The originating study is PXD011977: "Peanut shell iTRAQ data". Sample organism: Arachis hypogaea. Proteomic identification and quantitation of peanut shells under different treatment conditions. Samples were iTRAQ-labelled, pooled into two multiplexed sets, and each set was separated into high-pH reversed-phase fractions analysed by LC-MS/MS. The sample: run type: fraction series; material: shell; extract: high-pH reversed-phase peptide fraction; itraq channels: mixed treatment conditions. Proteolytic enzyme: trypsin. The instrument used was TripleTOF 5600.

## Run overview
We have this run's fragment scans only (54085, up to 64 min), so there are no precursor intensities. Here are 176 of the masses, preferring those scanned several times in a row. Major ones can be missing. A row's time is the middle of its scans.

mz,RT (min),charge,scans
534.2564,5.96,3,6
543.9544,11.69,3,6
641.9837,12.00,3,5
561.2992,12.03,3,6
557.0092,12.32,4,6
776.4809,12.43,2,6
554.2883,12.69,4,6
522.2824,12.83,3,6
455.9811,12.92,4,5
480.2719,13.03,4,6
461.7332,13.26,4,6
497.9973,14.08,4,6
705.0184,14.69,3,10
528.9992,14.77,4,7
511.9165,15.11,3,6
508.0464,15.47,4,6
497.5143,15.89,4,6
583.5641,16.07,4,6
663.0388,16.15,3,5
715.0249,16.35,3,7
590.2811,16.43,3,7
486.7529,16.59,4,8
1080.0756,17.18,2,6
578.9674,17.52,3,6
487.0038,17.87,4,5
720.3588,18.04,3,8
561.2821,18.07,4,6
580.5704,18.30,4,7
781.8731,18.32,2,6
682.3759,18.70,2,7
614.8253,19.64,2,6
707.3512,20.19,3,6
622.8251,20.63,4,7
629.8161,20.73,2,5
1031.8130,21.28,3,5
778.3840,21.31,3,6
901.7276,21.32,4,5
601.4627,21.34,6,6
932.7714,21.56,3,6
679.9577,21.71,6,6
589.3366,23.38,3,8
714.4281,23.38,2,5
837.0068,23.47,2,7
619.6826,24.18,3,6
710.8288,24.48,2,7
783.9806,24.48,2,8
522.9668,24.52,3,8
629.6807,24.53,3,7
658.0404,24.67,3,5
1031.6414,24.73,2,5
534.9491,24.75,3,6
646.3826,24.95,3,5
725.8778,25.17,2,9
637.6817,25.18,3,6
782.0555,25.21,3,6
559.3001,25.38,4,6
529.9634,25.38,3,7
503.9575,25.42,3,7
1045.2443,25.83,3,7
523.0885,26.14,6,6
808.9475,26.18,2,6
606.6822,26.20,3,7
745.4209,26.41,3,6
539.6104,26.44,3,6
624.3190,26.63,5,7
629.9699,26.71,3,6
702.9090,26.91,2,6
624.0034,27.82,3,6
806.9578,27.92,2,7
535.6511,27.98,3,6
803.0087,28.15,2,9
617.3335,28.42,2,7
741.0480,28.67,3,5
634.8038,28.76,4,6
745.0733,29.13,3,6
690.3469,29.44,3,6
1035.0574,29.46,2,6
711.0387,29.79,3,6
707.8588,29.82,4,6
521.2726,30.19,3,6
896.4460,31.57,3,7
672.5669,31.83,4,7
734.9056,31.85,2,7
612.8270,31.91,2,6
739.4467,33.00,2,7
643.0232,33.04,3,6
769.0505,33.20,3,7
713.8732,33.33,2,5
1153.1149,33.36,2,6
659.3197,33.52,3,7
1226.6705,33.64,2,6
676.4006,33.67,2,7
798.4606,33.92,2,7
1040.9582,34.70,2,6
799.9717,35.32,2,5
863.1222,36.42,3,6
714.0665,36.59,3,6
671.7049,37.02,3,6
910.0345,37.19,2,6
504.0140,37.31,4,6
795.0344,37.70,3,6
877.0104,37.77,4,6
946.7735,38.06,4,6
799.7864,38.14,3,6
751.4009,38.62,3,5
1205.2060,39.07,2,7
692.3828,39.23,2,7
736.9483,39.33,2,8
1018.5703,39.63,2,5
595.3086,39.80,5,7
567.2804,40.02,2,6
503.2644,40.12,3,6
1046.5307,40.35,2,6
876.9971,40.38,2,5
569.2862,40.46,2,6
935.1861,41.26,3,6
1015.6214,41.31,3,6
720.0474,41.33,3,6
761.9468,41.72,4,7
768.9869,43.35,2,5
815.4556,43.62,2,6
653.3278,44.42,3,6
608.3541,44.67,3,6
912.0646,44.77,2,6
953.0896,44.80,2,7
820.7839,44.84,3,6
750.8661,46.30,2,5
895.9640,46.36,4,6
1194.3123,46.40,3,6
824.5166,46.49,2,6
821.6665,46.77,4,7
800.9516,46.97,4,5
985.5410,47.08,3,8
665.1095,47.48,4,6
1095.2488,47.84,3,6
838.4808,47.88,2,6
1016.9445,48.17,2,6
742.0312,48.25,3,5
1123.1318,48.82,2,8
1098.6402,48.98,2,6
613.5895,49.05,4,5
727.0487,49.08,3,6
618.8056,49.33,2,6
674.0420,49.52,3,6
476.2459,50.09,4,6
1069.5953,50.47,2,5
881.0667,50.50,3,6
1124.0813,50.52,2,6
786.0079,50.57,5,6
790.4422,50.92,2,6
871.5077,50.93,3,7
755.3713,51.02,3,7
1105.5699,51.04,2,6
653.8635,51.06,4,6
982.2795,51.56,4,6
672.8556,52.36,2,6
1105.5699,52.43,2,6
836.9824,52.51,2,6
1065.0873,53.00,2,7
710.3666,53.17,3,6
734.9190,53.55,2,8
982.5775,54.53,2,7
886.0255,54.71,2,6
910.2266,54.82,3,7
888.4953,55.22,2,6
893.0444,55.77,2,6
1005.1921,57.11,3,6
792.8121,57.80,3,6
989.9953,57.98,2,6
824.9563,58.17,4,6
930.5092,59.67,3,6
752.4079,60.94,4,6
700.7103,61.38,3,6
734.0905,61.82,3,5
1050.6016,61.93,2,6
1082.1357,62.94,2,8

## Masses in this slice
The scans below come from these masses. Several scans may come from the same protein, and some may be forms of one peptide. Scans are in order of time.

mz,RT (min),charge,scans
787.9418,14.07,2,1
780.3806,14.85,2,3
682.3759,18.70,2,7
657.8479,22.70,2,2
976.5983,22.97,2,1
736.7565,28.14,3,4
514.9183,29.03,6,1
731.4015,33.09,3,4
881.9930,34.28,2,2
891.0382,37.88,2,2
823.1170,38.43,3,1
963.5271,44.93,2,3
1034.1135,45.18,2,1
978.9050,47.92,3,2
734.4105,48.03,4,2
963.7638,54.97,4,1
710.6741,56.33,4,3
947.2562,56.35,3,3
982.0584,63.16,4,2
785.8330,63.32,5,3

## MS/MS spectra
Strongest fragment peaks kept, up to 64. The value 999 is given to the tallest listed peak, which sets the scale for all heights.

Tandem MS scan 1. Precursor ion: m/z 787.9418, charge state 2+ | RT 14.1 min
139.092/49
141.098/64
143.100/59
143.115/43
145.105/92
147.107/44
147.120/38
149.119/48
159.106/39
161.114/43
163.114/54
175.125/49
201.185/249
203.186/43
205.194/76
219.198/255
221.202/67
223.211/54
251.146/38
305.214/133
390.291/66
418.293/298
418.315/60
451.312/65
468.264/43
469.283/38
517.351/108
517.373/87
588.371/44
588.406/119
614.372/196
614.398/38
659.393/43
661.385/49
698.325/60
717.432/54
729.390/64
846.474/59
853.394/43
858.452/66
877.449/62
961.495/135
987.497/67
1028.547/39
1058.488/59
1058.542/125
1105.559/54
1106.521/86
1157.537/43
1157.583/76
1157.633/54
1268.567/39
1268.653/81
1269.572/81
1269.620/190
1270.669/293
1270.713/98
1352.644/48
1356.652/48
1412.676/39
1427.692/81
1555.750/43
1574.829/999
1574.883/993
Best match: [+304.2054]-LVAEEDYK[+304.2054], 99%
From: Malic enzyme (Ahy_A05g023259, A0A445D2W2)
Fragment assignments:
139.092/49 <?>
141.098/64 <?>
143.100/59 <?>
143.115/43 <?>
145.105/92 <?>
147.107/44 <?>
147.120/38 <?>
149.119/48 <?>
159.106/39 <?>
161.114/43 <?>
163.114/54 <?>
175.125/49 <?>
201.185/249 <?>
203.186/43 <?>
205.194/76 <?>
219.198/255 <?>
221.202/67 <?>
223.211/54 <?>
251.146/38 <?>
305.214/133 <?>
390.291/66 <a1>
418.293/298 <b1>
418.315/60 <?>
451.312/65 <y1>
468.264/43 <?>
469.283/38 <?>
517.351/108 <?>
517.373/87 <b2>
588.371/44 <?>
588.406/119 <b3>
614.372/196 <y2>
614.398/38 <?>
659.393/43 <?>
661.385/49 <?>
698.325/60 <?>
717.432/54 <b4>
729.390/64 <y3>
846.474/59 <b5>
853.394/43 <?>
858.452/66 <y4>
877.449/62 <?>
961.495/135 <b6>
987.497/67 <y5>
1028.547/39 <?>
1058.488/59 <?>
1058.542/125 <y6>
1105.559/54 <?>
1106.521/86 <?>
1157.537/43 <?>
1157.583/76 <y7>
1157.633/54 <?>
1268.567/39 <?>
1268.653/81 <?>
1269.572/81 <?>
1269.620/190 <?>
1270.669/293 <?>
1270.713/98 <?>
1352.644/48 <?>
1356.652/48 <?>
1412.676/39 <?>
1427.692/81 <?>
1555.750/43 <?>
1574.829/999 <?>
1574.883/993 <?>

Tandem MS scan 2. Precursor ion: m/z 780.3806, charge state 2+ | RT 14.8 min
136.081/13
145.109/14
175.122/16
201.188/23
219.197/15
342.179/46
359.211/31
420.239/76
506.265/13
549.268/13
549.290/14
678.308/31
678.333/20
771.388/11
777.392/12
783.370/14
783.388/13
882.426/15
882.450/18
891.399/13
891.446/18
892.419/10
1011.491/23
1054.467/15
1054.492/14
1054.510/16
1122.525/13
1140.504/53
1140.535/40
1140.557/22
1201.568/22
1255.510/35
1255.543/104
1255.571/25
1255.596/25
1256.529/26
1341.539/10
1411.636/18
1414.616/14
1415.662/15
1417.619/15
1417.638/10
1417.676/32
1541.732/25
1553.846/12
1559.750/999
Best match: [+304.2054]-DEEVNYFPSR, 99%
From: Catalase (Ahy_A08g037744, A0A445BRP0)
Fragment assignments:
136.081/13 <?>
145.109/14 <?>
175.122/16 <y1>
201.188/23 <?>
219.197/15 <?>
342.179/46 <y3-NH3>
359.211/31 <?>
420.239/76 <b1>
506.265/13 <y4>
549.268/13 <?>
549.290/14 <b2>
678.308/31 <?>
678.333/20 <b3>
771.388/11 <precursor-H2O++>
777.392/12 <b4>
783.370/14 <y6>
783.388/13 <?>
882.426/15 <?>
882.450/18 <y7>
891.399/13 <?>
891.446/18 <b5>
892.419/10 <?>
1011.491/23 <y8>
1054.467/15 <?>
1054.492/14 <b6>
1054.510/16 <?>
1122.525/13 <y9-H2O>
1140.504/53 <?>
1140.535/40 <y9>
1140.557/22 <?>
1201.568/22 <b7>
1255.510/35 <?>
1255.543/104 <?>
1255.571/25 <?>
1255.596/25 <?>
1256.529/26 <?>
1341.539/10 <?>
1411.636/18 <?>
1414.616/14 <?>
1415.662/15 <?>
1417.619/15 <?>
1417.638/10 <?>
1417.676/32 <?>
1541.732/25 <?>
1553.846/12 <?>
1559.750/999 <?>

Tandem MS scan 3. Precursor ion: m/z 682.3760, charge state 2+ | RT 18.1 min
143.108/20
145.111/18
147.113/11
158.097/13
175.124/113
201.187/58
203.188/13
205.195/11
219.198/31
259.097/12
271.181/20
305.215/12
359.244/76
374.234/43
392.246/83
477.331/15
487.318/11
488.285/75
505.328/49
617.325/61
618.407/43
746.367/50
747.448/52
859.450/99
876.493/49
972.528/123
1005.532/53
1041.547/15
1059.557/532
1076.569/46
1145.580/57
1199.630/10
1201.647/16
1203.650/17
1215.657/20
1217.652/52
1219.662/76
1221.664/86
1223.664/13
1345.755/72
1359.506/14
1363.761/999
Best match: [+304.2054]-SLLEEEAIR, 99%
From: Catalase (Ahy_A08g037744, A0A445BRP0)
Fragment assignments:
143.108/20 <?>
145.111/18 <?>
147.113/11 <?>
158.097/13 <?>
175.124/113 <?>
201.187/58 <?>
203.188/13 <?>
205.195/11 <?>
219.198/31 <?>
259.097/12 <?>
271.181/20 <y2-NH3>
305.215/12 <?>
359.244/76 <y3>
374.234/43 <?>
392.246/83 <b1>
477.331/15 <a2>
487.318/11 <b2-H2O>
488.285/75 <y4>
505.328/49 <b2>
617.325/61 <y5>
618.407/43 <b3>
746.367/50 <y6>
747.448/52 <b4>
859.450/99 <y7>
876.493/49 <b5>
972.528/123 <y8>
1005.532/53 <b6>
1041.547/15 <?>
1059.557/532 <?>
1076.569/46 <b7>
1145.580/57 <?>
1199.630/10 <?>
1201.647/16 <?>
1203.650/17 <?>
1215.657/20 <?>
1217.652/52 <?>
1219.662/76 <?>
1221.664/86 <?>
1223.664/13 <?>
1345.755/72 <?>
1359.506/14 <?>
1363.761/999 <precursor>

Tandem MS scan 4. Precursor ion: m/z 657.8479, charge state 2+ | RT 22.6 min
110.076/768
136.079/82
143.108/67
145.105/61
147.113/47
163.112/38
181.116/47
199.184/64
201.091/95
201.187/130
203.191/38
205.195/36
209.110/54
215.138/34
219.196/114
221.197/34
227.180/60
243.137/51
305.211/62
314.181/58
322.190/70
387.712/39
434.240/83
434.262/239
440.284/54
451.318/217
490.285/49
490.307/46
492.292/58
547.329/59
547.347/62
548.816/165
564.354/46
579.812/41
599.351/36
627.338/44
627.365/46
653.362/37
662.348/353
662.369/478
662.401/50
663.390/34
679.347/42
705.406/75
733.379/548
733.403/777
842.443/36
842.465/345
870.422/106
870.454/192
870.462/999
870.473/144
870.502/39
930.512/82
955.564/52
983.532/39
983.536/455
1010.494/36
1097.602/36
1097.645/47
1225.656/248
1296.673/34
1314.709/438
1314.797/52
Best match: [+304.2054]-ELDAHLLEA, 99%
From: Bet v I/Major latex protein domain-containing protein (Ahy_B08g090255, A0A444XZY2)
Fragment assignments:
110.076/768 <?>
136.079/82 <?>
143.108/67 <?>
145.105/61 <?>
147.113/47 <?>
163.112/38 <?>
181.116/47 <?>
199.184/64 <?>
201.091/95 <?>
201.187/130 <?>
203.191/38 <?>
205.195/36 <?>
209.110/54 <?>
215.138/34 <?>
219.196/114 <?>
221.197/34 <?>
227.180/60 <?>
243.137/51 <?>
305.211/62 <whole tag>
314.181/58 <?>
322.190/70 <int(AHL)>
387.712/39 <?>
434.240/83 <?>
434.262/239 <b1>
440.284/54 <?>
451.318/217 <?>
490.285/49 <?>
490.307/46 <?>
492.292/58 <?>
547.329/59 <?>
547.347/62 <b2>
548.816/165 <b7++>
564.354/46 <?>
579.812/41 <?>
599.351/36 <?>
627.338/44 <?>
627.365/46 <?>
653.362/37 <y6>
662.348/353 <?>
662.369/478 <b3>
662.401/50 <?>
663.390/34 <?>
679.347/42 <?>
705.406/75 <a4>
733.379/548 <?>
733.403/777 <b4>
842.443/36 <?>
842.465/345 <a5>
870.422/106 <?>
870.454/192 <?>
870.462/999 <b5>
870.473/144 <?>
870.502/39 <?>
930.512/82 <?>
955.564/52 <?>
983.532/39 <?>
983.536/455 <b6>
1010.494/36 <?>
1097.602/36 <?>
1097.645/47 <?>
1225.656/248 <b8>
1296.673/34 <?>
1314.709/438 <?>
1314.797/52 <?>

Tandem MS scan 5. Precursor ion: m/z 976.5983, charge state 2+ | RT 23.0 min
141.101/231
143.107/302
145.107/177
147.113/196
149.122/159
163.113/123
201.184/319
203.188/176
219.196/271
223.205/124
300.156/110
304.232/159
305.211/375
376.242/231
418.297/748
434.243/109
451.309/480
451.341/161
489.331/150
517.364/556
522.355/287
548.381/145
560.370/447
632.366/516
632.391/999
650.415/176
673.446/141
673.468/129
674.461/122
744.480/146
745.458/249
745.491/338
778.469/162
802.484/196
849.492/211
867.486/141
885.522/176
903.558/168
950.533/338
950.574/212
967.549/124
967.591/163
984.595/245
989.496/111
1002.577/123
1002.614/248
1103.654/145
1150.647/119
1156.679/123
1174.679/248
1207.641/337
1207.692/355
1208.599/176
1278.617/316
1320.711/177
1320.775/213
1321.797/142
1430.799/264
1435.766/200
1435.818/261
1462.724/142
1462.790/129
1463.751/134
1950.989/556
Best match: [+304.2054]-LVDIGTVTAQQAK[+304.2054], 99%
From: NADH dehydrogenase [ubiquinone] iron-sulfur protein 2 (nad7, A0A8F2YV05)
Fragment assignments:
141.101/231 <?>
143.107/302 <?>
145.107/177 <?>
147.113/196 <?>
149.122/159 <?>
163.113/123 <?>
201.184/319 <?>
203.188/176 <?>
219.196/271 <?>
223.205/124 <?>
300.156/110 <?>
304.232/159 <?>
305.211/375 <whole tag>
376.242/231 <?>
418.297/748 <b1>
434.243/109 <?>
451.309/480 <?>
451.341/161 <?>
489.331/150 <?>
517.364/556 <b2>
522.355/287 <y2>
548.381/145 <?>
560.370/447 <?>
632.366/516 <?>
632.391/999 <b3>
650.415/176 <y3>
673.446/141 <?>
673.468/129 <?>
674.461/122 <?>
744.480/146 <?>
745.458/249 <?>
745.491/338 <?>
778.469/162 <y4>
802.484/196 <b5>
849.492/211 <?>
867.486/141 <?>
885.522/176 <b6-H2O>
903.558/168 <b6>
950.533/338 <?>
950.574/212 <y6>
967.549/124 <?>
967.591/163 <precursor-H2O++>
984.595/245 <b7-H2O>
989.496/111 <?>
1002.577/123 <?>
1002.614/248 <b7>
1103.654/145 <b8>
1150.647/119 <?>
1156.679/123 <b9-H2O>
1174.679/248 <b9>
1207.641/337 <?>
1207.692/355 <y9>
1208.599/176 <?>
1278.617/316 <?>
1320.711/177 <?>
1320.775/213 <y10>
1321.797/142 <?>
1430.799/264 <b11>
1435.766/200 <?>
1435.818/261 <y11>
1462.724/142 <?>
1462.790/129 <?>
1463.751/134 <?>
1950.989/556 <?>

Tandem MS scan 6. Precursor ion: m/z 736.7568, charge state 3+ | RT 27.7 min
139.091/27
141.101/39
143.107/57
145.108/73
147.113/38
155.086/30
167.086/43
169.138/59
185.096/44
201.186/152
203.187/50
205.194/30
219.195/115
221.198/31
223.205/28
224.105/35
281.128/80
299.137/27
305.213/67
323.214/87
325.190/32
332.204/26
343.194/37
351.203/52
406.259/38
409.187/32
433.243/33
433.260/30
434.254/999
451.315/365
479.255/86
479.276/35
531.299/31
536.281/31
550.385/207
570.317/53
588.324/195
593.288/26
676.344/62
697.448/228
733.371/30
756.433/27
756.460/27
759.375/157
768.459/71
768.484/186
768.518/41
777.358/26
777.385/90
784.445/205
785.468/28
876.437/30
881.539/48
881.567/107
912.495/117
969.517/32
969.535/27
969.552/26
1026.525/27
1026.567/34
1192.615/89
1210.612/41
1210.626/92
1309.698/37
Best match: [+304.2054]-EPGPVQGGTTVIAFVK[+304.2054], 99%
From: lactoylglutathione lyase (Ahy_A01g000788, A0A445EL39)
Fragment assignments:
139.091/27 <?>
141.101/39 <?>
143.107/57 <?>
145.108/73 <?>
147.113/38 <?>
155.086/30 <?>
167.086/43 <?>
169.138/59 <?>
185.096/44 <?>
201.186/152 <?>
203.187/50 <?>
205.194/30 <?>
219.195/115 <?>
221.198/31 <?>
223.205/28 <?>
224.105/35 <?>
281.128/80 <?>
299.137/27 <?>
305.213/67 <whole tag>
323.214/87 <?>
325.190/32 <?>
332.204/26 <?>
343.194/37 <?>
351.203/52 <?>
406.259/38 <a1>
409.187/32 <?>
433.243/33 <?>
433.260/30 <?>
434.254/999 <b1>
451.315/365 <y1>
479.255/86 <int(PGPVQ)>
479.276/35 <?>
531.299/31 <b2>
536.281/31 <int(PGPVQG)>
550.385/207 <y2>
570.317/53 <b3-H2O>
588.324/195 <b3>
593.288/26 <?>
676.344/62 <?>
697.448/228 <y3>
733.371/30 <?>
756.433/27 <?>
756.460/27 <?>
759.375/157 <?>
768.459/71 <?>
768.484/186 <y4>
768.518/41 <?>
777.358/26 <?>
777.385/90 <?>
784.445/205 <b5>
785.468/28 <?>
876.437/30 <?>
881.539/48 <?>
881.567/107 <y5>
912.495/117 <b6>
969.517/32 <?>
969.535/27 <b7>
969.552/26 <?>
1026.525/27 <?>
1026.567/34 <b8>
1192.615/89 <?>
1210.612/41 <?>
1210.626/92 <b10-H2O>
1309.698/37 <b11-H2O>

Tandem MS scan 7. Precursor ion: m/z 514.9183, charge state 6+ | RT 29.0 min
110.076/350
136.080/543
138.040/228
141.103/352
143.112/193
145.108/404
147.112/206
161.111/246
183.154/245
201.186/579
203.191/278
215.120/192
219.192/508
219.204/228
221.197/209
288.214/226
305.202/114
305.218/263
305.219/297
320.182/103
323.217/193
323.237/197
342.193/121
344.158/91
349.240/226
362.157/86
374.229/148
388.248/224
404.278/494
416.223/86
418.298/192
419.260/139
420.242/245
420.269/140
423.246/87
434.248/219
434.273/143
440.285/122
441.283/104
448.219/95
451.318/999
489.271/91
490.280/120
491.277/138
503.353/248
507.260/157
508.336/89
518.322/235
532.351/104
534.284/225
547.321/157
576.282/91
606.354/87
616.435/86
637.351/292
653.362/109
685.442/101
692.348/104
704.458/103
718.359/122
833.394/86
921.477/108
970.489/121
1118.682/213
Best match: not identified

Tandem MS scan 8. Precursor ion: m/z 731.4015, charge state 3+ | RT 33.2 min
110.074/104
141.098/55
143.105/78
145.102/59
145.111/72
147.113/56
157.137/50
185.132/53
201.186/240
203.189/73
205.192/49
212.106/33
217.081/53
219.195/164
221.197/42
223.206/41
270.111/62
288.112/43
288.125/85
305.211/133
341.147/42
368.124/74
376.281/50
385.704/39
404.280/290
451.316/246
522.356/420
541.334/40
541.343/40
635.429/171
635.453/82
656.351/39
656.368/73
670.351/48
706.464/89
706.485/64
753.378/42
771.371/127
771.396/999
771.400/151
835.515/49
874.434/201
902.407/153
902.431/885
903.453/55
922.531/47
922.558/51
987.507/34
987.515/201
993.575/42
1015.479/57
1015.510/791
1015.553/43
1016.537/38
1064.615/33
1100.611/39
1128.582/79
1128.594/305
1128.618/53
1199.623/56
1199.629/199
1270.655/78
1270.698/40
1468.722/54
Best match: [+304.2054]-VHDDMLLAASEALAK[+304.2054], 99%
From: Malic enzyme (Ahy_A05g023259, A0A445D2W2)
Fragment assignments:
110.074/104 <?>
141.098/55 <?>
143.105/78 <?>
145.102/59 <?>
145.111/72 <?>
147.113/56 <?>
157.137/50 <?>
185.132/53 <?>
201.186/240 <?>
203.189/73 <?>
205.192/49 <?>
212.106/33 <?>
217.081/53 <int(SE)>
219.195/164 <?>
221.197/42 <?>
223.206/41 <?>
270.111/62 <?>
288.112/43 <?>
288.125/85 <?>
305.211/133 <whole tag>
341.147/42 <?>
368.124/74 <?>
376.281/50 <a1>
385.704/39 <?>
404.280/290 <b1>
451.316/246 <y1>
522.356/420 <y2>
541.334/40 <?>
541.343/40 <b2>
635.429/171 <y3>
635.453/82 <?>
656.351/39 <?>
656.368/73 <b3>
670.351/48 <b10-H2O++>
706.464/89 <?>
706.485/64 <y4>
753.378/42 <b4-H2O>
771.371/127 <?>
771.396/999 <b4>
771.400/151 <?>
835.515/49 <y5>
874.434/201 <a5>
902.407/153 <?>
902.431/885 <b5>
903.453/55 <?>
922.531/47 <?>
922.558/51 <y6>
987.507/34 <?>
987.515/201 <a6>
993.575/42 <y7>
1015.479/57 <?>
1015.510/791 <b6>
1015.553/43 <?>
1016.537/38 <?>
1064.615/33 <y8>
1100.611/39 <?>
1128.582/79 <?>
1128.594/305 <b7>
1128.618/53 <?>
1199.623/56 <?>
1199.629/199 <b8>
1270.655/78 <b9>
1270.698/40 <?>
1468.722/54 <b11-H2O>

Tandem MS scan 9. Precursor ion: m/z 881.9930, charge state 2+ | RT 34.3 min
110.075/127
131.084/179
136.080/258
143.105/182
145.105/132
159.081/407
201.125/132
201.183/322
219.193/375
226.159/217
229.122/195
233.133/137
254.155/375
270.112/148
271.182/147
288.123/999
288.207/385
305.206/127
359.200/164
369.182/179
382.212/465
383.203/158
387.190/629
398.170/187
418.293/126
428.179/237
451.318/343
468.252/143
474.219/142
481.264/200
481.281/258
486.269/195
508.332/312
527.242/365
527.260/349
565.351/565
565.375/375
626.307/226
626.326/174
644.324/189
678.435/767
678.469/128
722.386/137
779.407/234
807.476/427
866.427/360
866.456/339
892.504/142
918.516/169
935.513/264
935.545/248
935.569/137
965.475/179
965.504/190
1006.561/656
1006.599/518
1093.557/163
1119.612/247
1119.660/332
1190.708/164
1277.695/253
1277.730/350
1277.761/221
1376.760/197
Best match: SAEVVSAIAQELGGK[+304.2054], 99%
From: lactoylglutathione lyase (Ahy_A01g000788, A0A445EL39)
Fragment assignments:
110.075/127 <?>
131.084/179 <?>
136.080/258 <?>
143.105/182 <?>
145.105/132 <?>
159.081/407 <?>
201.125/132 <?>
201.183/322 <?>
219.193/375 <?>
226.159/217 <?>
229.122/195 <?>
233.133/137 <?>
254.155/375 <?>
270.112/148 <b3-H2O>
271.182/147 <?>
288.123/999 <b3>
288.207/385 <?>
305.206/127 <?>
359.200/164 <?>
369.182/179 <b4-H2O>
382.212/465 <?>
383.203/158 <?>
387.190/629 <b4>
398.170/187 <?>
418.293/126 <?>
428.179/237 <?>
451.318/343 <y1>
468.252/143 <b5-H2O>
474.219/142 <?>
481.264/200 <?>
481.281/258 <?>
486.269/195 <?>
508.332/312 <y2>
527.242/365 <?>
527.260/349 <?>
565.351/565 <y3>
565.375/375 <?>
626.307/226 <b7-H2O>
626.326/174 <?>
644.324/189 <b7>
678.435/767 <y4>
678.469/128 <?>
722.386/137 <?>
779.407/234 <?>
807.476/427 <y5>
866.427/360 <?>
866.456/339 <?>
892.504/142 <?>
918.516/169 <y6-NH3>
935.513/264 <?>
935.545/248 <y6>
935.569/137 <?>
965.475/179 <?>
965.504/190 <?>
1006.561/656 <?>
1006.599/518 <y7>
1093.557/163 <?>
1119.612/247 <?>
1119.660/332 <y8>
1190.708/164 <y9>
1277.695/253 <?>
1277.730/350 <y10>
1277.761/221 <?>
1376.760/197 <?>

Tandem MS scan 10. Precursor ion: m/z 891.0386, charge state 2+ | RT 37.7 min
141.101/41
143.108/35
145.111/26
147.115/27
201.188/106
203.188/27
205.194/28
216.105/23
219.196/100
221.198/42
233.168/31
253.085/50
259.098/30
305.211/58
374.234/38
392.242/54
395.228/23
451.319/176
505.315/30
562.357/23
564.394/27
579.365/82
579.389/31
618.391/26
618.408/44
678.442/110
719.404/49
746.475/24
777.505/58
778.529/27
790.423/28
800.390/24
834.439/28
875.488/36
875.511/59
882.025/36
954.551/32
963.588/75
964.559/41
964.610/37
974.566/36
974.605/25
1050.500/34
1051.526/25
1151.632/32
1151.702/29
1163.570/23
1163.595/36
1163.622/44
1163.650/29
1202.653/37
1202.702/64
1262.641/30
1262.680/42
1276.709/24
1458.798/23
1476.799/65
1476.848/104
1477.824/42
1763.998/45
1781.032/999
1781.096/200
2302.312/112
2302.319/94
Best match: [+304.2054]-SILQEVLDQK[+304.2054], 99%
From: Translation initiation factor eIF2B subunit gamma (Ahy_B03g061727, A0A444ZRN4)
Fragment assignments:
141.101/41 <?>
143.108/35 <?>
145.111/26 <?>
147.115/27 <?>
201.188/106 <?>
203.188/27 <?>
205.194/28 <?>
216.105/23 <?>
219.196/100 <?>
221.198/42 <?>
233.168/31 <?>
253.085/50 <?>
259.098/30 <?>
305.211/58 <whole tag>
374.234/38 <?>
392.242/54 <b1>
395.228/23 <?>
451.319/176 <y1>
505.315/30 <?>
562.357/23 <y2-NH3>
564.394/27 <?>
579.365/82 <y2>
579.389/31 <?>
618.391/26 <?>
618.408/44 <b3>
678.442/110 <?>
719.404/49 <?>
746.475/24 <b4>
777.505/58 <?>
778.529/27 <?>
790.423/28 <?>
800.390/24 <?>
834.439/28 <?>
875.488/36 <?>
875.511/59 <b5>
882.025/36 <precursor-H2O++>
954.551/32 <?>
963.588/75 <?>
964.559/41 <?>
964.610/37 <?>
974.566/36 <b6>
974.605/25 <?>
1050.500/34 <?>
1051.526/25 <?>
1151.632/32 <?>
1151.702/29 <?>
1163.570/23 <?>
1163.595/36 <?>
1163.622/44 <?>
1163.650/29 <y7>
1202.653/37 <?>
1202.702/64 <b8>
1262.641/30 <?>
1262.680/42 <?>
1276.709/24 <y8>
1458.798/23 <?>
1476.799/65 <?>
1476.848/104 <?>
1477.824/42 <?>
1763.998/45 <?>
1781.032/999 <?>
1781.096/200 <?>
2302.312/112 <?>
2302.319/94 <?>

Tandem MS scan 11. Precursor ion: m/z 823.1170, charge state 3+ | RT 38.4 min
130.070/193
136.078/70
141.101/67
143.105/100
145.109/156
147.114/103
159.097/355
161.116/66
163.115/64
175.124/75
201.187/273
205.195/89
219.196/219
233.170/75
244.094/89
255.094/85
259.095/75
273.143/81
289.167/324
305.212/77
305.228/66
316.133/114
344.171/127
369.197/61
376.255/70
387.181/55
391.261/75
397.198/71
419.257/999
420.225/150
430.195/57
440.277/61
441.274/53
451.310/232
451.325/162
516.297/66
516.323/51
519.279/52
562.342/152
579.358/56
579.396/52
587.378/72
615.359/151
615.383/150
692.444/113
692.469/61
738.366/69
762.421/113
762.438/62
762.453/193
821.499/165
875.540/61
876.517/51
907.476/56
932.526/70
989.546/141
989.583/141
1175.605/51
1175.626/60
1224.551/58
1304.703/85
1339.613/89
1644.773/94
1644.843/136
Best match: [+304.2054]-NPVFLNWEVNEELQK[+304.2054], 99%
From: Complex III subunit II (Ahy_B09g095018, A0A444XCR7)
Fragment assignments:
130.070/193 <?>
136.078/70 <?>
141.101/67 <?>
143.105/100 <?>
145.109/156 <?>
147.114/103 <?>
159.097/355 <?>
161.116/66 <?>
163.115/64 <?>
175.124/75 <?>
201.187/273 <?>
205.195/89 <?>
219.196/219 <?>
233.170/75 <?>
244.094/89 <?>
255.094/85 <?>
259.095/75 <?>
273.143/81 <?>
289.167/324 <?>
305.212/77 <?>
305.228/66 <?>
316.133/114 <?>
344.171/127 <?>
369.197/61 <?>
376.255/70 <?>
387.181/55 <?>
391.261/75 <a1>
397.198/71 <?>
419.257/999 <b1>
420.225/150 <?>
430.195/57 <?>
440.277/61 <?>
441.274/53 <?>
451.310/232 <?>
451.325/162 <y1>
516.297/66 <?>
516.323/51 <b2>
519.279/52 <?>
562.342/152 <y2-NH3>
579.358/56 <?>
579.396/52 <?>
587.378/72 <a3>
615.359/151 <?>
615.383/150 <b3>
692.444/113 <?>
692.469/61 <y3>
738.366/69 <?>
762.421/113 <?>
762.438/62 <b4>
762.453/193 <?>
821.499/165 <y4>
875.540/61 <b5>
876.517/51 <?>
907.476/56 <?>
932.526/70 <y5-H2O>
989.546/141 <?>
989.583/141 <b6>
1175.605/51 <?>
1175.626/60 <?>
1224.551/58 <?>
1304.703/85 <b8>
1339.613/89 <?>
1644.773/94 <?>
1644.843/136 <?>

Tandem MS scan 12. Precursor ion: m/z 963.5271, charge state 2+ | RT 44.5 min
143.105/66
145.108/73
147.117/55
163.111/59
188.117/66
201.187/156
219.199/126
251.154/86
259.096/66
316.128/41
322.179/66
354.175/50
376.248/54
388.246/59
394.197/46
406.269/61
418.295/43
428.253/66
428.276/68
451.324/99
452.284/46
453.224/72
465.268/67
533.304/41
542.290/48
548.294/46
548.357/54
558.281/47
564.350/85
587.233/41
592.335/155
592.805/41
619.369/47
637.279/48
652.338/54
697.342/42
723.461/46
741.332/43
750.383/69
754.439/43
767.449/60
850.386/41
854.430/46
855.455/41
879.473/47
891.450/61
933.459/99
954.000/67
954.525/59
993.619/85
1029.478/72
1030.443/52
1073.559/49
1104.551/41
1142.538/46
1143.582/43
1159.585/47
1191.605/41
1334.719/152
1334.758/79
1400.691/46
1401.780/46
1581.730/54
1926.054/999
Best match: [+304.2054]-TWPEDILPLQ[+0.9840]PVGR, 45%
From: Catalase (Ahy_A08g037744, A0A445BRP0), if the peptide is right
Fragment assignments:
143.105/66 <?>
145.108/73 <?>
147.117/55 <?>
163.111/59 <?>
188.117/66 <?>
201.187/156 <?>
219.199/126 <?>
251.154/86 <?>
259.096/66 <?>
316.128/41 <?>
322.179/66 <?>
354.175/50 <?>
376.248/54 <?>
388.246/59 <?>
394.197/46 <?>
406.269/61 <?>
418.295/43 <?>
428.253/66 <y4>
428.276/68 <?>
451.324/99 <?>
452.284/46 <?>
453.224/72 <?>
465.268/67 <?>
533.304/41 <?>
542.290/48 <?>
548.294/46 <?>
548.357/54 <?>
558.281/47 <?>
564.350/85 <a2>
587.233/41 <?>
592.335/155 <b2>
592.805/41 <?>
619.369/47 <?>
637.279/48 <?>
652.338/54 <?>
697.342/42 <?>
723.461/46 <?>
741.332/43 <?>
750.383/69 <?>
754.439/43 <?>
767.449/60 <y7>
850.386/41 <?>
854.430/46 <?>
855.455/41 <?>
879.473/47 <?>
891.450/61 <?>
933.459/99 <b5>
954.000/67 <?>
954.525/59 <precursor-H2O++>
993.619/85 <y9>
1029.478/72 <?>
1030.443/52 <?>
1073.559/49 <?>
1104.551/41 <?>
1142.538/46 <?>
1143.582/43 <?>
1159.585/47 <?>
1191.605/41 <?>
1334.719/152 <y12>
1334.758/79 <?>
1400.691/46 <?>
1401.780/46 <?>
1581.730/54 <?>
1926.054/999 <precursor>

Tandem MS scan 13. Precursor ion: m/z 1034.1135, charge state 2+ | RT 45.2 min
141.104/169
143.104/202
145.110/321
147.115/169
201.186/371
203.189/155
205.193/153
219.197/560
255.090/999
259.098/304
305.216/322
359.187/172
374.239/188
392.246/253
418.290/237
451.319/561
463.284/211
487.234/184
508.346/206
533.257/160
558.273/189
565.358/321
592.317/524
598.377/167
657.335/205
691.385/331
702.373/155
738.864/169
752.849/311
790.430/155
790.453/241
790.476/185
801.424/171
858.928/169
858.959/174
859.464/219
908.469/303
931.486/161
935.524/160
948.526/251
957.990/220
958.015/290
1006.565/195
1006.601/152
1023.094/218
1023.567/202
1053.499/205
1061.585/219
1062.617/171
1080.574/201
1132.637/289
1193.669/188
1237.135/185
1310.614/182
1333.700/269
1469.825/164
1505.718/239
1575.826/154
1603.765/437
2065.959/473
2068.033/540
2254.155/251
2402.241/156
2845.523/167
Compared with scan 9, the neutral mass is about 304.24 Da heavier. The peaks in common include scan 9's y1, y3 and y7.
Best match: [+304.2054]-SAEVVSAIAQELGGK[+304.2054], 99%
From: lactoylglutathione lyase (Ahy_A01g000788, A0A445EL39)
Fragment assignments:
141.104/169 <?>
143.104/202 <?>
145.110/321 <?>
147.115/169 <?>
201.186/371 <?>
203.189/155 <?>
205.193/153 <?>
219.197/560 <?>
255.090/999 <?>
259.098/304 <?>
305.216/322 <?>
359.187/172 <?>
374.239/188 <?>
392.246/253 <b1>
418.290/237 <?>
451.319/561 <y1>
463.284/211 <b2>
487.234/184 <?>
508.346/206 <y2>
533.257/160 <?>
558.273/189 <?>
565.358/321 <y3>
592.317/524 <b3>
598.377/167 <?>
657.335/205 <?>
691.385/331 <b4>
702.373/155 <?>
738.864/169 <?>
752.849/311 <?>
790.430/155 <?>
790.453/241 <b5>
790.476/185 <?>
801.424/171 <?>
858.928/169 <?>
858.959/174 <?>
859.464/219 <?>
908.469/303 <?>
931.486/161 <?>
935.524/160 <?>
948.526/251 <b7>
957.990/220 <?>
958.015/290 <?>
1006.565/195 <?>
1006.601/152 <y7>
1023.094/218 <?>
1023.567/202 <?>
1053.499/205 <?>
1061.585/219 <?>
1062.617/171 <?>
1080.574/201 <?>
1132.637/289 <b9>
1193.669/188 <?>
1237.135/185 <?>
1310.614/182 <?>
1333.700/269 <?>
1469.825/164 <?>
1505.718/239 <?>
1575.826/154 <?>
1603.765/437 <?>
2065.959/473 <?>
2068.033/540 <?>
2254.155/251 <?>
2402.241/156 <?>
2845.523/167 <?>

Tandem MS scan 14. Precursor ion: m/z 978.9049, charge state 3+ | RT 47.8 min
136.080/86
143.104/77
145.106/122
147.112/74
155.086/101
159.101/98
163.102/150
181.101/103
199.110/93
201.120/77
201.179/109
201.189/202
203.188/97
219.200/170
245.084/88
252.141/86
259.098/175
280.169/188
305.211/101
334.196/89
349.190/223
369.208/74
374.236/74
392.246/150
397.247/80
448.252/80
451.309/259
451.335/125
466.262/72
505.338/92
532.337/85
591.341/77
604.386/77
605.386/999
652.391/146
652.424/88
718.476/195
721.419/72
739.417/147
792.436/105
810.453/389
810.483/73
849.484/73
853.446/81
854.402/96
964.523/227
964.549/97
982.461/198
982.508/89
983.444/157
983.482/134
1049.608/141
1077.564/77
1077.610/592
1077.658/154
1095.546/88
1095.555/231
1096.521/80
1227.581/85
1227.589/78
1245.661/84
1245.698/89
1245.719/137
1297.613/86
Best match: [+304.2054]-SLFSAPGIPAPTVVSAASQMLPGK[+304.2054], 90%
From: SLH domain-containing protein (Ahy_B05g073956, A0A444YXI4)
Fragment assignments:
136.080/86 <?>
143.104/77 <?>
145.106/122 <?>
147.112/74 <?>
155.086/101 <?>
159.101/98 <?>
163.102/150 <?>
181.101/103 <?>
199.110/93 <?>
201.120/77 <?>
201.179/109 <?>
201.189/202 <?>
203.188/97 <?>
219.200/170 <?>
245.084/88 <?>
252.141/86 <?>
259.098/175 <?>
280.169/188 <?>
305.211/101 <whole tag>
334.196/89 <?>
349.190/223 <?>
369.208/74 <int(APTV)>
374.236/74 <?>
392.246/150 <b1>
397.247/80 <?>
448.252/80 <?>
451.309/259 <y1>
451.335/125 <?>
466.262/72 <int(PAPTV)>
505.338/92 <b2>
532.337/85 <?>
591.341/77 <?>
604.386/77 <?>
605.386/999 <y3>
652.391/146 <b3>
652.424/88 <?>
718.476/195 <y4>
721.419/72 <b4-H2O>
739.417/147 <b4>
792.436/105 <b5-H2O>
810.453/389 <b5>
810.483/73 <?>
849.484/73 <?>
853.446/81 <?>
854.402/96 <?>
964.523/227 <?>
964.549/97 <b7>
982.461/198 <?>
982.508/89 <?>
983.444/157 <?>
983.482/134 <?>
1049.608/141 <?>
1077.564/77 <?>
1077.610/592 <b8>
1077.658/154 <?>
1095.546/88 <?>
1095.555/231 <?>
1096.521/80 <?>
1227.581/85 <?>
1227.589/78 <?>
1245.661/84 <?>
1245.698/89 <?>
1245.719/137 <b10>
1297.613/86 <?>

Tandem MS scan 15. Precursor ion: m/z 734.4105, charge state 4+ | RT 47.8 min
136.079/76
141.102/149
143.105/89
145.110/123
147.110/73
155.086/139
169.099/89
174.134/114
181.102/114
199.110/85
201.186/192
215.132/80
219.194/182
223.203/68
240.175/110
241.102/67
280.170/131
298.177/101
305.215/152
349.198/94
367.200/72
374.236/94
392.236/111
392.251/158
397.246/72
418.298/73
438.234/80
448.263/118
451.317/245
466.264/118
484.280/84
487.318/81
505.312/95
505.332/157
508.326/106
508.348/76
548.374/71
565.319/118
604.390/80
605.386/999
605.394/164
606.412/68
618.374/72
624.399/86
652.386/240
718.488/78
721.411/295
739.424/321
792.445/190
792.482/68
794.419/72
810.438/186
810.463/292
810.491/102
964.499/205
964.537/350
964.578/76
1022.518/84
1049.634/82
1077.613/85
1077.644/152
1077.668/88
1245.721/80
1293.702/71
The same neutral mass as scan 14, in a different charge state and at about the same time. The peaks in common include that scan's b4, b5, b7, b8, b10, y1, y3 and y4.
Best match: [+304.2054]-SLFSAPGIPAPTVVSAASQMLPGK[+304.2054], 99%
From: SLH domain-containing protein (Ahy_B05g073956, A0A444YXI4)
Fragment assignments:
136.079/76 <?>
141.102/149 <?>
143.105/89 <?>
145.110/123 <?>
147.110/73 <?>
155.086/139 <?>
169.099/89 <?>
174.134/114 <?>
181.102/114 <?>
199.110/85 <?>
201.186/192 <?>
215.132/80 <?>
219.194/182 <?>
223.203/68 <?>
240.175/110 <?>
241.102/67 <?>
280.170/131 <?>
298.177/101 <int(PTV)>
305.215/152 <whole tag>
349.198/94 <?>
367.200/72 <int(PAPT)>
374.236/94 <?>
392.236/111 <?>
392.251/158 <b1>
397.246/72 <int(PTVV)>
418.298/73 <?>
438.234/80 <?>
448.263/118 <?>
451.317/245 <y1>
466.264/118 <int(PAPTV)>
484.280/84 <int(PTVVS)>
487.318/81 <b2-H2O>
505.312/95 <?>
505.332/157 <b2>
508.326/106 <?>
508.348/76 <y2>
548.374/71 <?>
565.319/118 <?>
604.390/80 <?>
605.386/999 <?>
605.394/164 <y3>
606.412/68 <?>
618.374/72 <?>
624.399/86 <a3>
652.386/240 <b3>
718.488/78 <y4>
721.411/295 <b4-H2O>
739.424/321 <b4>
792.445/190 <b5-H2O>
792.482/68 <?>
794.419/72 <?>
810.438/186 <?>
810.463/292 <b5>
810.491/102 <?>
964.499/205 <?>
964.537/350 <b7>
964.578/76 <?>
1022.518/84 <?>
1049.634/82 <a8>
1077.613/85 <b8>
1077.644/152 <?>
1077.668/88 <?>
1245.721/80 <b10>
1293.702/71 <y10>

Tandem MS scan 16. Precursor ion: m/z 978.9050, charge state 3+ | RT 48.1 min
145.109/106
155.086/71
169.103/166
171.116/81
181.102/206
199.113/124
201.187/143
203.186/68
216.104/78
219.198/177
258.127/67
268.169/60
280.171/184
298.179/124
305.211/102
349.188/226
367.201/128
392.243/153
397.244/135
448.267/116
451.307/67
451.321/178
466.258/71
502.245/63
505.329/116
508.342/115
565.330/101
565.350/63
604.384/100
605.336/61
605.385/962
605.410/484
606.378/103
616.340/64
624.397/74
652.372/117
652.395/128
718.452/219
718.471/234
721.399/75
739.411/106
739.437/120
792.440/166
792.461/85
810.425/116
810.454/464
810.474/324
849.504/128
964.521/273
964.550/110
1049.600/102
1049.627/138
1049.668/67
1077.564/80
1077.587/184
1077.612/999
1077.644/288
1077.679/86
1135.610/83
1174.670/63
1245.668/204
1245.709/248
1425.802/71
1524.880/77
The same precursor as scan 14 and at about the same time. Shared peaks include scan 14's b2, b3, b7, b8, b10, y1, y3 and y4.
Best match: [+304.2054]-SLFSAPGIPAPTVVSAASQMLPGK[+304.2054], 99%
From: SLH domain-containing protein (Ahy_B05g073956, A0A444YXI4)
Fragment assignments:
145.109/106 <?>
155.086/71 <?>
169.103/166 <?>
171.116/81 <?>
181.102/206 <?>
199.113/124 <?>
201.187/143 <?>
203.186/68 <?>
216.104/78 <?>
219.198/177 <?>
258.127/67 <?>
268.169/60 <?>
280.171/184 <?>
298.179/124 <?>
305.211/102 <whole tag>
349.188/226 <?>
367.201/128 <?>
392.243/153 <b1>
397.244/135 <int(PTVV)>
448.267/116 <?>
451.307/67 <?>
451.321/178 <y1>
466.258/71 <?>
502.245/63 <?>
505.329/116 <b2>
508.342/115 <y2>
565.330/101 <int(PAPTVV)>
565.350/63 <?>
604.384/100 <?>
605.336/61 <?>
605.385/962 <y3>
605.410/484 <?>
606.378/103 <?>
616.340/64 <?>
624.397/74 <a3>
652.372/117 <?>
652.395/128 <b3>
718.452/219 <?>
718.471/234 <y4>
721.399/75 <?>
739.411/106 <?>
739.437/120 <b4>
792.440/166 <?>
792.461/85 <b5-H2O>
810.425/116 <?>
810.454/464 <?>
810.474/324 <b5>
849.504/128 <y5>
964.521/273 <?>
964.550/110 <b7>
1049.600/102 <?>
1049.627/138 <a8>
1049.668/67 <?>
1077.564/80 <?>
1077.587/184 <?>
1077.612/999 <b8>
1077.644/288 <?>
1077.679/86 <?>
1135.610/83 <?>
1174.670/63 <b9>
1245.668/204 <?>
1245.709/248 <b10>
1425.802/71 <b12-H2O>
1524.880/77 <b13-H2O>

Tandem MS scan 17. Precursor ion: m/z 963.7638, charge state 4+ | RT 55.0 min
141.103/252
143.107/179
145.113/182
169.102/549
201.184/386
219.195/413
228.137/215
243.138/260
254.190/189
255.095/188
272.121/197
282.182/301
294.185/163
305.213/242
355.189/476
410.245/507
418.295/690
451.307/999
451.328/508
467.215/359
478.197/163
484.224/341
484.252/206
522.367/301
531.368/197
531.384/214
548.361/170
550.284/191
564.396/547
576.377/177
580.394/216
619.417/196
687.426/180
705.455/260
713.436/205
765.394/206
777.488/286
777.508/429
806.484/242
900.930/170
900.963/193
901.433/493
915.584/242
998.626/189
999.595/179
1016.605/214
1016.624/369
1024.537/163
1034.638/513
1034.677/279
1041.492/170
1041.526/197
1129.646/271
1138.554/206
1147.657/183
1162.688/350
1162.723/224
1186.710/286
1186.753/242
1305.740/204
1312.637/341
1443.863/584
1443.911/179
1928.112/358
Best match: [+304.2054]-IISSPLTMASFGDVINVPSYESVNSMFHAK[+304.2054] picked at isotope +2, 55%; [+304.2054]-IISSPLTMASFGDVINVPSYESVN[+0.9840]SMFHAK[+304.2054] picked at isotope +1, 25%; [+304.2054]-IISSPLTMASFGDVIN[+0.9840]VPSYESVNSMFHAK[+304.2054] picked at isotope +1, 10%
The extra dalton could be deamidation or an isotope peak.
From: Complex III subunit II (Ahy_B09g095018, A0A444XCR7)
Fragment assignments (top candidate):
141.103/252 <?>
143.107/179 <?>
145.113/182 <?>
169.102/549 <?>
201.184/386 <?>
219.195/413 <?>
228.137/215 <?>
243.138/260 <?>
254.190/189 <?>
255.095/188 <?>
272.121/197 <?>
282.182/301 <?>
294.185/163 <?>
305.213/242 <whole tag>
355.189/476 <?>
410.245/507 <?>
418.295/690 <b1>
451.307/999 <?>
451.328/508 <?>
467.215/359 <?>
478.197/163 <?>
484.224/341 <?>
484.252/206 <?>
522.367/301 <?>
531.368/197 <?>
531.384/214 <b2>
548.361/170 <?>
550.284/191 <?>
564.396/547 <?>
576.377/177 <?>
580.394/216 <?>
619.417/196 <?>
687.426/180 <b4-H2O>
705.455/260 <b4>
713.436/205 <?>
765.394/206 <?>
777.488/286 <?>
777.508/429 <?>
806.484/242 <y4>
900.930/170 <?>
900.963/193 <y13++>
901.433/493 <?>
915.584/242 <b6>
998.626/189 <b7-H2O>
999.595/179 <?>
1016.605/214 <?>
1016.624/369 <b7>
1024.537/163 <y6>
1034.638/513 <?>
1034.677/279 <?>
1041.492/170 <?>
1041.526/197 <?>
1129.646/271 <b8-H2O>
1138.554/206 <?>
1147.657/183 <b8>
1162.688/350 <?>
1162.723/224 <?>
1186.710/286 <?>
1186.753/242 <?>
1305.740/204 <b10>
1312.637/341 <?>
1443.863/584 <?>
1443.911/179 <?>
1928.112/358 <?>

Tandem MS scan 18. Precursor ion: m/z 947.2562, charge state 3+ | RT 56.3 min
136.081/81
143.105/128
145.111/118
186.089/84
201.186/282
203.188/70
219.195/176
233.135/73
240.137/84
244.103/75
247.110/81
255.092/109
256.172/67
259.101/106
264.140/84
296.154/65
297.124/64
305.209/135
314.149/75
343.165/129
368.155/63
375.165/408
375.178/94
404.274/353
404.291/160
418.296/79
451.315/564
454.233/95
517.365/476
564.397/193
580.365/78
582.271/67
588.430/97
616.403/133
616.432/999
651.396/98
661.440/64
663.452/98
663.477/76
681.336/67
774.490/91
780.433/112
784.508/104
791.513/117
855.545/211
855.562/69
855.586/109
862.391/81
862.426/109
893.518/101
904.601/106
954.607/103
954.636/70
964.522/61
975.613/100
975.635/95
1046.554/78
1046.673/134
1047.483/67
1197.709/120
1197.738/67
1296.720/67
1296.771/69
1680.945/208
Best match: [+304.2054]-VLVPAAVDQVQGQALAALQVLK[+304.2054], 99%
From: SLH domain-containing protein (Ahy_B05g073956, A0A444YXI4)
Fragment assignments:
136.081/81 <?>
143.105/128 <?>
145.111/118 <?>
186.089/84 <?>
201.186/282 <?>
203.188/70 <?>
219.195/176 <?>
233.135/73 <?>
240.137/84 <?>
244.103/75 <?>
247.110/81 <?>
255.092/109 <?>
256.172/67 <?>
259.101/106 <?>
264.140/84 <?>
296.154/65 <?>
297.124/64 <?>
305.209/135 <whole tag>
314.149/75 <?>
343.165/129 <?>
368.155/63 <?>
375.165/408 <?>
375.178/94 <?>
404.274/353 <b1>
404.291/160 <?>
418.296/79 <?>
451.315/564 <y1>
454.233/95 <?>
517.365/476 <b2>
564.397/193 <y2>
580.365/78 <?>
582.271/67 <?>
588.430/97 <a3>
616.403/133 <?>
616.432/999 <b3>
651.396/98 <?>
661.440/64 <?>
663.452/98 <?>
663.477/76 <y3>
681.336/67 <?>
774.490/91 <y4-NH3>
780.433/112 <?>
784.508/104 <b5>
791.513/117 <y4>
855.545/211 <?>
855.562/69 <b6>
855.586/109 <?>
862.391/81 <?>
862.426/109 <?>
893.518/101 <?>
904.601/106 <y5>
954.607/103 <?>
954.636/70 <b7>
964.522/61 <?>
975.613/100 <?>
975.635/95 <y6>
1046.554/78 <?>
1046.673/134 <y7>
1047.483/67 <?>
1197.709/120 <b9>
1197.738/67 <?>
1296.720/67 <?>
1296.771/69 <b10>
1680.945/208 <b14>

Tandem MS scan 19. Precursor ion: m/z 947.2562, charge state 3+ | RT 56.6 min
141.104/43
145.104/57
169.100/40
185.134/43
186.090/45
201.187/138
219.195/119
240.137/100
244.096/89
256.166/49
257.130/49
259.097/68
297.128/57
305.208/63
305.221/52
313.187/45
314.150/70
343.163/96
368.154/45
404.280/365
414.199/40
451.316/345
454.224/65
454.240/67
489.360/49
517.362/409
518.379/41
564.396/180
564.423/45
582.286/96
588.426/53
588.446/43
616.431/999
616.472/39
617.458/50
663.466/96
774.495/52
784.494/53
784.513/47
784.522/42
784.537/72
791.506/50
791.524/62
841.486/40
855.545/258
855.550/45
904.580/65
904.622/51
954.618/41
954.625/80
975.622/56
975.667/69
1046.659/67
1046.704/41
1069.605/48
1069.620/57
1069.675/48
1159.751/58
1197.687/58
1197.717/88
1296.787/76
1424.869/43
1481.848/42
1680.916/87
Same precursor as scan 18 and at about the same time. The peaks in common include that scan's b7, b9, b10, y1, y2, y3, y4 and y5.
Best match: [+304.2054]-VLVPAAVDQVQGQALAALQVLK[+304.2054], 99%
From: SLH domain-containing protein (Ahy_B05g073956, A0A444YXI4)
Fragment assignments:
141.104/43 <?>
145.104/57 <?>
169.100/40 <?>
185.134/43 <?>
186.090/45 <?>
201.187/138 <?>
219.195/119 <?>
240.137/100 <?>
244.096/89 <?>
256.166/49 <int(ALA)>
257.130/49 <?>
259.097/68 <?>
297.128/57 <?>
305.208/63 <?>
305.221/52 <?>
313.187/45 <int(QAL)>
314.150/70 <?>
343.163/96 <?>
368.154/45 <?>
404.280/365 <b1>
414.199/40 <int(AVDQ)>
451.316/345 <y1>
454.224/65 <?>
454.240/67 <?>
489.360/49 <?>
517.362/409 <b2>
518.379/41 <?>
564.396/180 <y2>
564.423/45 <?>
582.286/96 <int(PAAVDQ)>
588.426/53 <?>
588.446/43 <a3>
616.431/999 <b3>
616.472/39 <?>
617.458/50 <?>
663.466/96 <y3>
774.495/52 <y4-NH3>
784.494/53 <?>
784.513/47 <?>
784.522/42 <b5>
784.537/72 <?>
791.506/50 <?>
791.524/62 <y4>
841.486/40 <?>
855.545/258 <?>
855.550/45 <b6>
904.580/65 <?>
904.622/51 <y5>
954.618/41 <?>
954.625/80 <b7>
975.622/56 <?>
975.667/69 <y6>
1046.659/67 <?>
1046.704/41 <y7>
1069.605/48 <?>
1069.620/57 <?>
1069.675/48 <b8>
1159.751/58 <y8>
1197.687/58 <?>
1197.717/88 <b9>
1296.787/76 <b10>
1424.869/43 <b11>
1481.848/42 <b12>
1680.916/87 <?>

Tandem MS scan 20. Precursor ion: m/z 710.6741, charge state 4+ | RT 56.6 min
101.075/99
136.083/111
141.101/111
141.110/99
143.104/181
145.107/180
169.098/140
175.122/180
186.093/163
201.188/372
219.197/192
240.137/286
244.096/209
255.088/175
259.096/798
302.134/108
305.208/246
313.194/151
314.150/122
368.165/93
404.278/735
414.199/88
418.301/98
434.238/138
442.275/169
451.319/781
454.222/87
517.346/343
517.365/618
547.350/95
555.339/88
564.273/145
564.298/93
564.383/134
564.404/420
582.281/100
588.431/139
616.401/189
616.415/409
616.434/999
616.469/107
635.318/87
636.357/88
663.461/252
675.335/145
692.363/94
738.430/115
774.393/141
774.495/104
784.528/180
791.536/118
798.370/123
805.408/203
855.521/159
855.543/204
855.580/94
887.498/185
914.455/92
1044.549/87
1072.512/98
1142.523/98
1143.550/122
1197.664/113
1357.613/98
Same neutral mass as scan 18, in a different charge state and at about the same time. Recurring here: that scan's b1, b2, b3, y1 and y2.
Best match: [+304.2054]-VLVPAAVDQVQGQALAALQVLK[+304.2054], 90%
From: SLH domain-containing protein (Ahy_B05g073956, A0A444YXI4)
Fragment assignments:
101.075/99 <?>
136.083/111 <?>
141.101/111 <?>
141.110/99 <?>
143.104/181 <?>
145.107/180 <?>
169.098/140 <?>
175.122/180 <?>
186.093/163 <?>
201.188/372 <?>
219.197/192 <?>
240.137/286 <int(PAA)>
244.096/209 <?>
255.088/175 <?>
259.096/798 <?>
302.134/108 <?>
305.208/246 <?>
313.194/151 <?>
314.150/122 <?>
368.165/93 <?>
404.278/735 <b1>
414.199/88 <int(AVDQ)>
418.301/98 <?>
434.238/138 <?>
442.275/169 <?>
451.319/781 <y1>
454.222/87 <?>
517.346/343 <?>
517.365/618 <b2>
547.350/95 <?>
555.339/88 <?>
564.273/145 <?>
564.298/93 <?>
564.383/134 <?>
564.404/420 <y2>
582.281/100 <?>
588.431/139 <a3>
616.401/189 <?>
616.415/409 <?>
616.434/999 <b3>
616.469/107 <?>
635.318/87 <?>
636.357/88 <?>
663.461/252 <y3>
675.335/145 <?>
692.363/94 <?>
738.430/115 <?>
774.393/141 <?>
774.495/104 <y4-NH3>
784.528/180 <b5>
791.536/118 <y4>
798.370/123 <?>
805.408/203 <?>
855.521/159 <?>
855.543/204 <?>
855.580/94 <?>
887.498/185 <?>
914.455/92 <?>
1044.549/87 <?>
1072.512/98 <?>
1142.523/98 <?>
1143.550/122 <?>
1197.664/113 <?>
1357.613/98 <?>

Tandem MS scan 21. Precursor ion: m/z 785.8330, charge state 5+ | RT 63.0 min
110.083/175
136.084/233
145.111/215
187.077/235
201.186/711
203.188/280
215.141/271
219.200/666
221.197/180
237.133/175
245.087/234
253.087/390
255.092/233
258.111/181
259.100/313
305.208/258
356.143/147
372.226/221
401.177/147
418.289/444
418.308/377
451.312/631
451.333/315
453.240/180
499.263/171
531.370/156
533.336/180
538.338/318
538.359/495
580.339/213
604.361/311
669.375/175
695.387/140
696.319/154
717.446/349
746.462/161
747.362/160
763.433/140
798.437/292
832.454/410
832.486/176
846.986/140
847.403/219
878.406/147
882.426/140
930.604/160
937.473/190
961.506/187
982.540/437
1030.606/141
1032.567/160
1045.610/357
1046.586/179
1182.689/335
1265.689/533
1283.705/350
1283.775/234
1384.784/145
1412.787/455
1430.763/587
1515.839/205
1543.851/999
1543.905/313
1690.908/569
Best match: [+304.2054]-LIGGTLADHTFLFLGAGEAGTGIAELIALEMSK[+304.2054], 90%
From: Malic enzyme (Ahy_A05g023259, A0A445D2W2)
Fragment assignments:
110.083/175 <?>
136.084/233 <?>
145.111/215 <?>
187.077/235 <?>
201.186/711 <?>
203.188/280 <?>
215.141/271 <?>
219.200/666 <?>
221.197/180 <?>
237.133/175 <?>
245.087/234 <?>
253.087/390 <?>
255.092/233 <?>
258.111/181 <?>
259.100/313 <?>
305.208/258 <whole tag>
356.143/147 <?>
372.226/221 <?>
401.177/147 <?>
418.289/444 <b1>
418.308/377 <?>
451.312/631 <y1>
451.333/315 <?>
453.240/180 <?>
499.263/171 <int(HTFL)>
531.370/156 <b2>
533.336/180 <?>
538.338/318 <?>
538.359/495 <y2>
580.339/213 <?>
604.361/311 <?>
669.375/175 <y9++>
695.387/140 <?>
696.319/154 <?>
717.446/349 <?>
746.462/161 <b5>
747.362/160 <?>
763.433/140 <b12-H2O++>
798.437/292 <y4>
832.454/410 <?>
832.486/176 <?>
846.986/140 <?>
847.403/219 <?>
878.406/147 <?>
882.426/140 <?>
930.604/160 <b7>
937.473/190 <?>
961.506/187 <?>
982.540/437 <y6>
1030.606/141 <?>
1032.567/160 <?>
1045.610/357 <b8>
1046.586/179 <?>
1182.689/335 <b9>
1265.689/533 <b10-H2O>
1283.705/350 <b10>
1283.775/234 <?>
1384.784/145 <?>
1412.787/455 <b11-H2O>
1430.763/587 <b11>
1515.839/205 <?>
1543.851/999 <?>
1543.905/313 <b12>
1690.908/569 <b13>

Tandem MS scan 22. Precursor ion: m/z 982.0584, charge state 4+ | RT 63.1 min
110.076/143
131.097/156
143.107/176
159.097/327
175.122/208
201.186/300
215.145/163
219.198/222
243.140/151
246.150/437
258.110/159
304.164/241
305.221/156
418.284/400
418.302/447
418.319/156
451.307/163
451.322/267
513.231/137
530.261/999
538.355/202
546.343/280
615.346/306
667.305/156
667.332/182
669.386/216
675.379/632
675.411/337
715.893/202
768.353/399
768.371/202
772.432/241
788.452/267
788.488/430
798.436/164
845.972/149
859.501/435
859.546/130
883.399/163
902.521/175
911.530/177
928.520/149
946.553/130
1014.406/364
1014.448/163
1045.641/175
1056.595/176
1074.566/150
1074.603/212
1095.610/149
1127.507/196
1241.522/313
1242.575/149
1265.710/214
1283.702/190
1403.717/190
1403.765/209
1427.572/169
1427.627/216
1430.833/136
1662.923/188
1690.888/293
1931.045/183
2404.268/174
Same neutral mass as scan 21, at another charge and at about the same time. Shared peaks include that scan's b10, y1, y2 and y4.
Best match: [+304.2054]-LIGGTLADHTFLFLGAGEAGTGIAELIALEMSK[+304.2054], 90%
From: Malic enzyme (Ahy_A05g023259, A0A445D2W2)
Fragment assignments:
110.076/143 <?>
131.097/156 <?>
143.107/176 <?>
159.097/327 <?>
175.122/208 <?>
201.186/300 <?>
215.145/163 <?>
219.198/222 <?>
243.140/151 <?>
246.150/437 <?>
258.110/159 <?>
304.164/241 <?>
305.221/156 <?>
418.284/400 <?>
418.302/447 <b1>
418.319/156 <?>
451.307/163 <?>
451.322/267 <y1>
513.231/137 <?>
530.261/999 <?>
538.355/202 <y2>
546.343/280 <?>
615.346/306 <?>
667.305/156 <?>
667.332/182 <?>
669.386/216 <y3>
675.379/632 <?>
675.411/337 <?>
715.893/202 <b11++>
768.353/399 <?>
768.371/202 <?>
772.432/241 <b12++>
788.452/267 <?>
788.488/430 <?>
798.436/164 <y4>
845.972/149 <b13++>
859.501/435 <?>
859.546/130 <b6>
883.399/163 <?>
902.521/175 <b14++>
911.530/177 <y5>
928.520/149 <?>
946.553/130 <?>
1014.406/364 <?>
1014.448/163 <?>
1045.641/175 <?>
1056.595/176 <?>
1074.566/150 <?>
1074.603/212 <?>
1095.610/149 <?>
1127.507/196 <?>
1241.522/313 <?>
1242.575/149 <?>
1265.710/214 <b10-H2O>
1283.702/190 <b10>
1403.717/190 <?>
1403.765/209 <?>
1427.572/169 <?>
1427.627/216 <?>
1430.833/136 <?>
1662.923/188 <y13-NH3>
1690.888/293 <?>
1931.045/183 <?>
2404.268/174 <b22>

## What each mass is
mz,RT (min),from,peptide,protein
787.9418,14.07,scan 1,[+304.2054]-LVAEEDYK[+304.2054],Malic enzyme (A0A445D2W2)
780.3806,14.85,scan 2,[+304.2054]-DEEVNYFPSR,Catalase (A0A445BRP0)
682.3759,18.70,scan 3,[+304.2054]-SLLEEEAIR,Catalase (A0A445BRP0)
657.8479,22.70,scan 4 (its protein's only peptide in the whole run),[+304.2054]-ELDAHLLEA,Bet v I/Major latex protein domain-containing protein (A0A444XZY2) (rests on one peptide)
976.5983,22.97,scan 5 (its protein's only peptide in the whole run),[+304.2054]-LVDIGTVTAQQAK[+304.2054],nad7 (rests on one peptide)
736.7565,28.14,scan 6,[+304.2054]-EPGPVQGGTTVIAFVK[+304.2054],lactoylglutathione lyase (A0A445EL39)
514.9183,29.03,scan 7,unlabelled,-
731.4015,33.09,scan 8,[+304.2054]-VHDDMLLAASEALAK[+304.2054],Malic enzyme (A0A445D2W2)
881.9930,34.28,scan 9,SAEVVSAIAQELGGK[+304.2054],lactoylglutathione lyase (A0A445EL39)
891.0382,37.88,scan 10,[+304.2054]-SILQEVLDQK[+304.2054],Translation initiation factor eIF2B subunit gamma (A0A444ZRN4)
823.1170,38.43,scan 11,[+304.2054]-NPVFLNWEVNEELQK[+304.2054],Complex III subunit II (A0A444XCR7)
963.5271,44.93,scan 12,[+304.2054]-TWPEDILPLQ[+0.9840]PVGR (only a guess),"Catalase (A0A445BRP0), if the peptide is right"
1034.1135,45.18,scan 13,[+304.2054]-SAEVVSAIAQELGGK[+304.2054],lactoylglutathione lyase (A0A445EL39)
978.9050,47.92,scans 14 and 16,[+304.2054]-SLFSAPGIPAPTVVSAASQMLPGK[+304.2054],SLH domain-containing protein (A0A444YXI4)
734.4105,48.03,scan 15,[+304.2054]-SLFSAPGIPAPTVVSAASQMLPGK[+304.2054],SLH domain-containing protein (A0A444YXI4)
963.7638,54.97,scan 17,[+304.2054]-IISSPLTMASFGDVINVPSYESVNSMFHAK[+304.2054] picked at isotope +2 (uncertain),Complex III subunit II (A0A444XCR7)
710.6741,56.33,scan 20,[+304.2054]-VLVPAAVDQVQGQALAALQVLK[+304.2054],SLH domain-containing protein (A0A444YXI4)
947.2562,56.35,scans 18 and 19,[+304.2054]-VLVPAAVDQVQGQALAALQVLK[+304.2054],SLH domain-containing protein (A0A444YXI4)
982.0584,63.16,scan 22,[+304.2054]-LIGGTLADHTFLFLGAGEAGTGIAELIALEMSK[+304.2054],Malic enzyme (A0A445D2W2)
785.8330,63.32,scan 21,[+304.2054]-LIGGTLADHTFLFLGAGEAGTGIAELIALEMSK[+304.2054],Malic enzyme (A0A445D2W2)

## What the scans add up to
- Scans 1, 8, 21 and 22: 3 peptides of Malic enzyme (Ahy_A05g023259, A0A445D2W2). These scans cover residues 339-371 and 526-548 of its 606 residues.
- Scans 2 and 3: 2 peptides of Catalase (Ahy_A08g037744, A0A445BRP0). These scans cover residues 234-242 and 386-395 of its 491 residues. Scan 12 may belong here too.
- Scans 6, 9 and 13: 2 peptides of lactoylglutathione lyase (Ahy_A01g000788, A0A445EL39). These scans cover residues 111-126 and 227-241 of its 280 residues.
- Scans 11 and 17: 2 peptides of Complex III subunit II (Ahy_B09g095018, A0A444XCR7). These scans cover residues 182-196 and 477-506 of its 506 residues.
- Scans 14, 15, 16, 18, 19 and 20: 2 peptides of SLH domain-containing protein (Ahy_B05g073956, A0A444YXI4). These scans cover residues 402-447 of its 950 residues.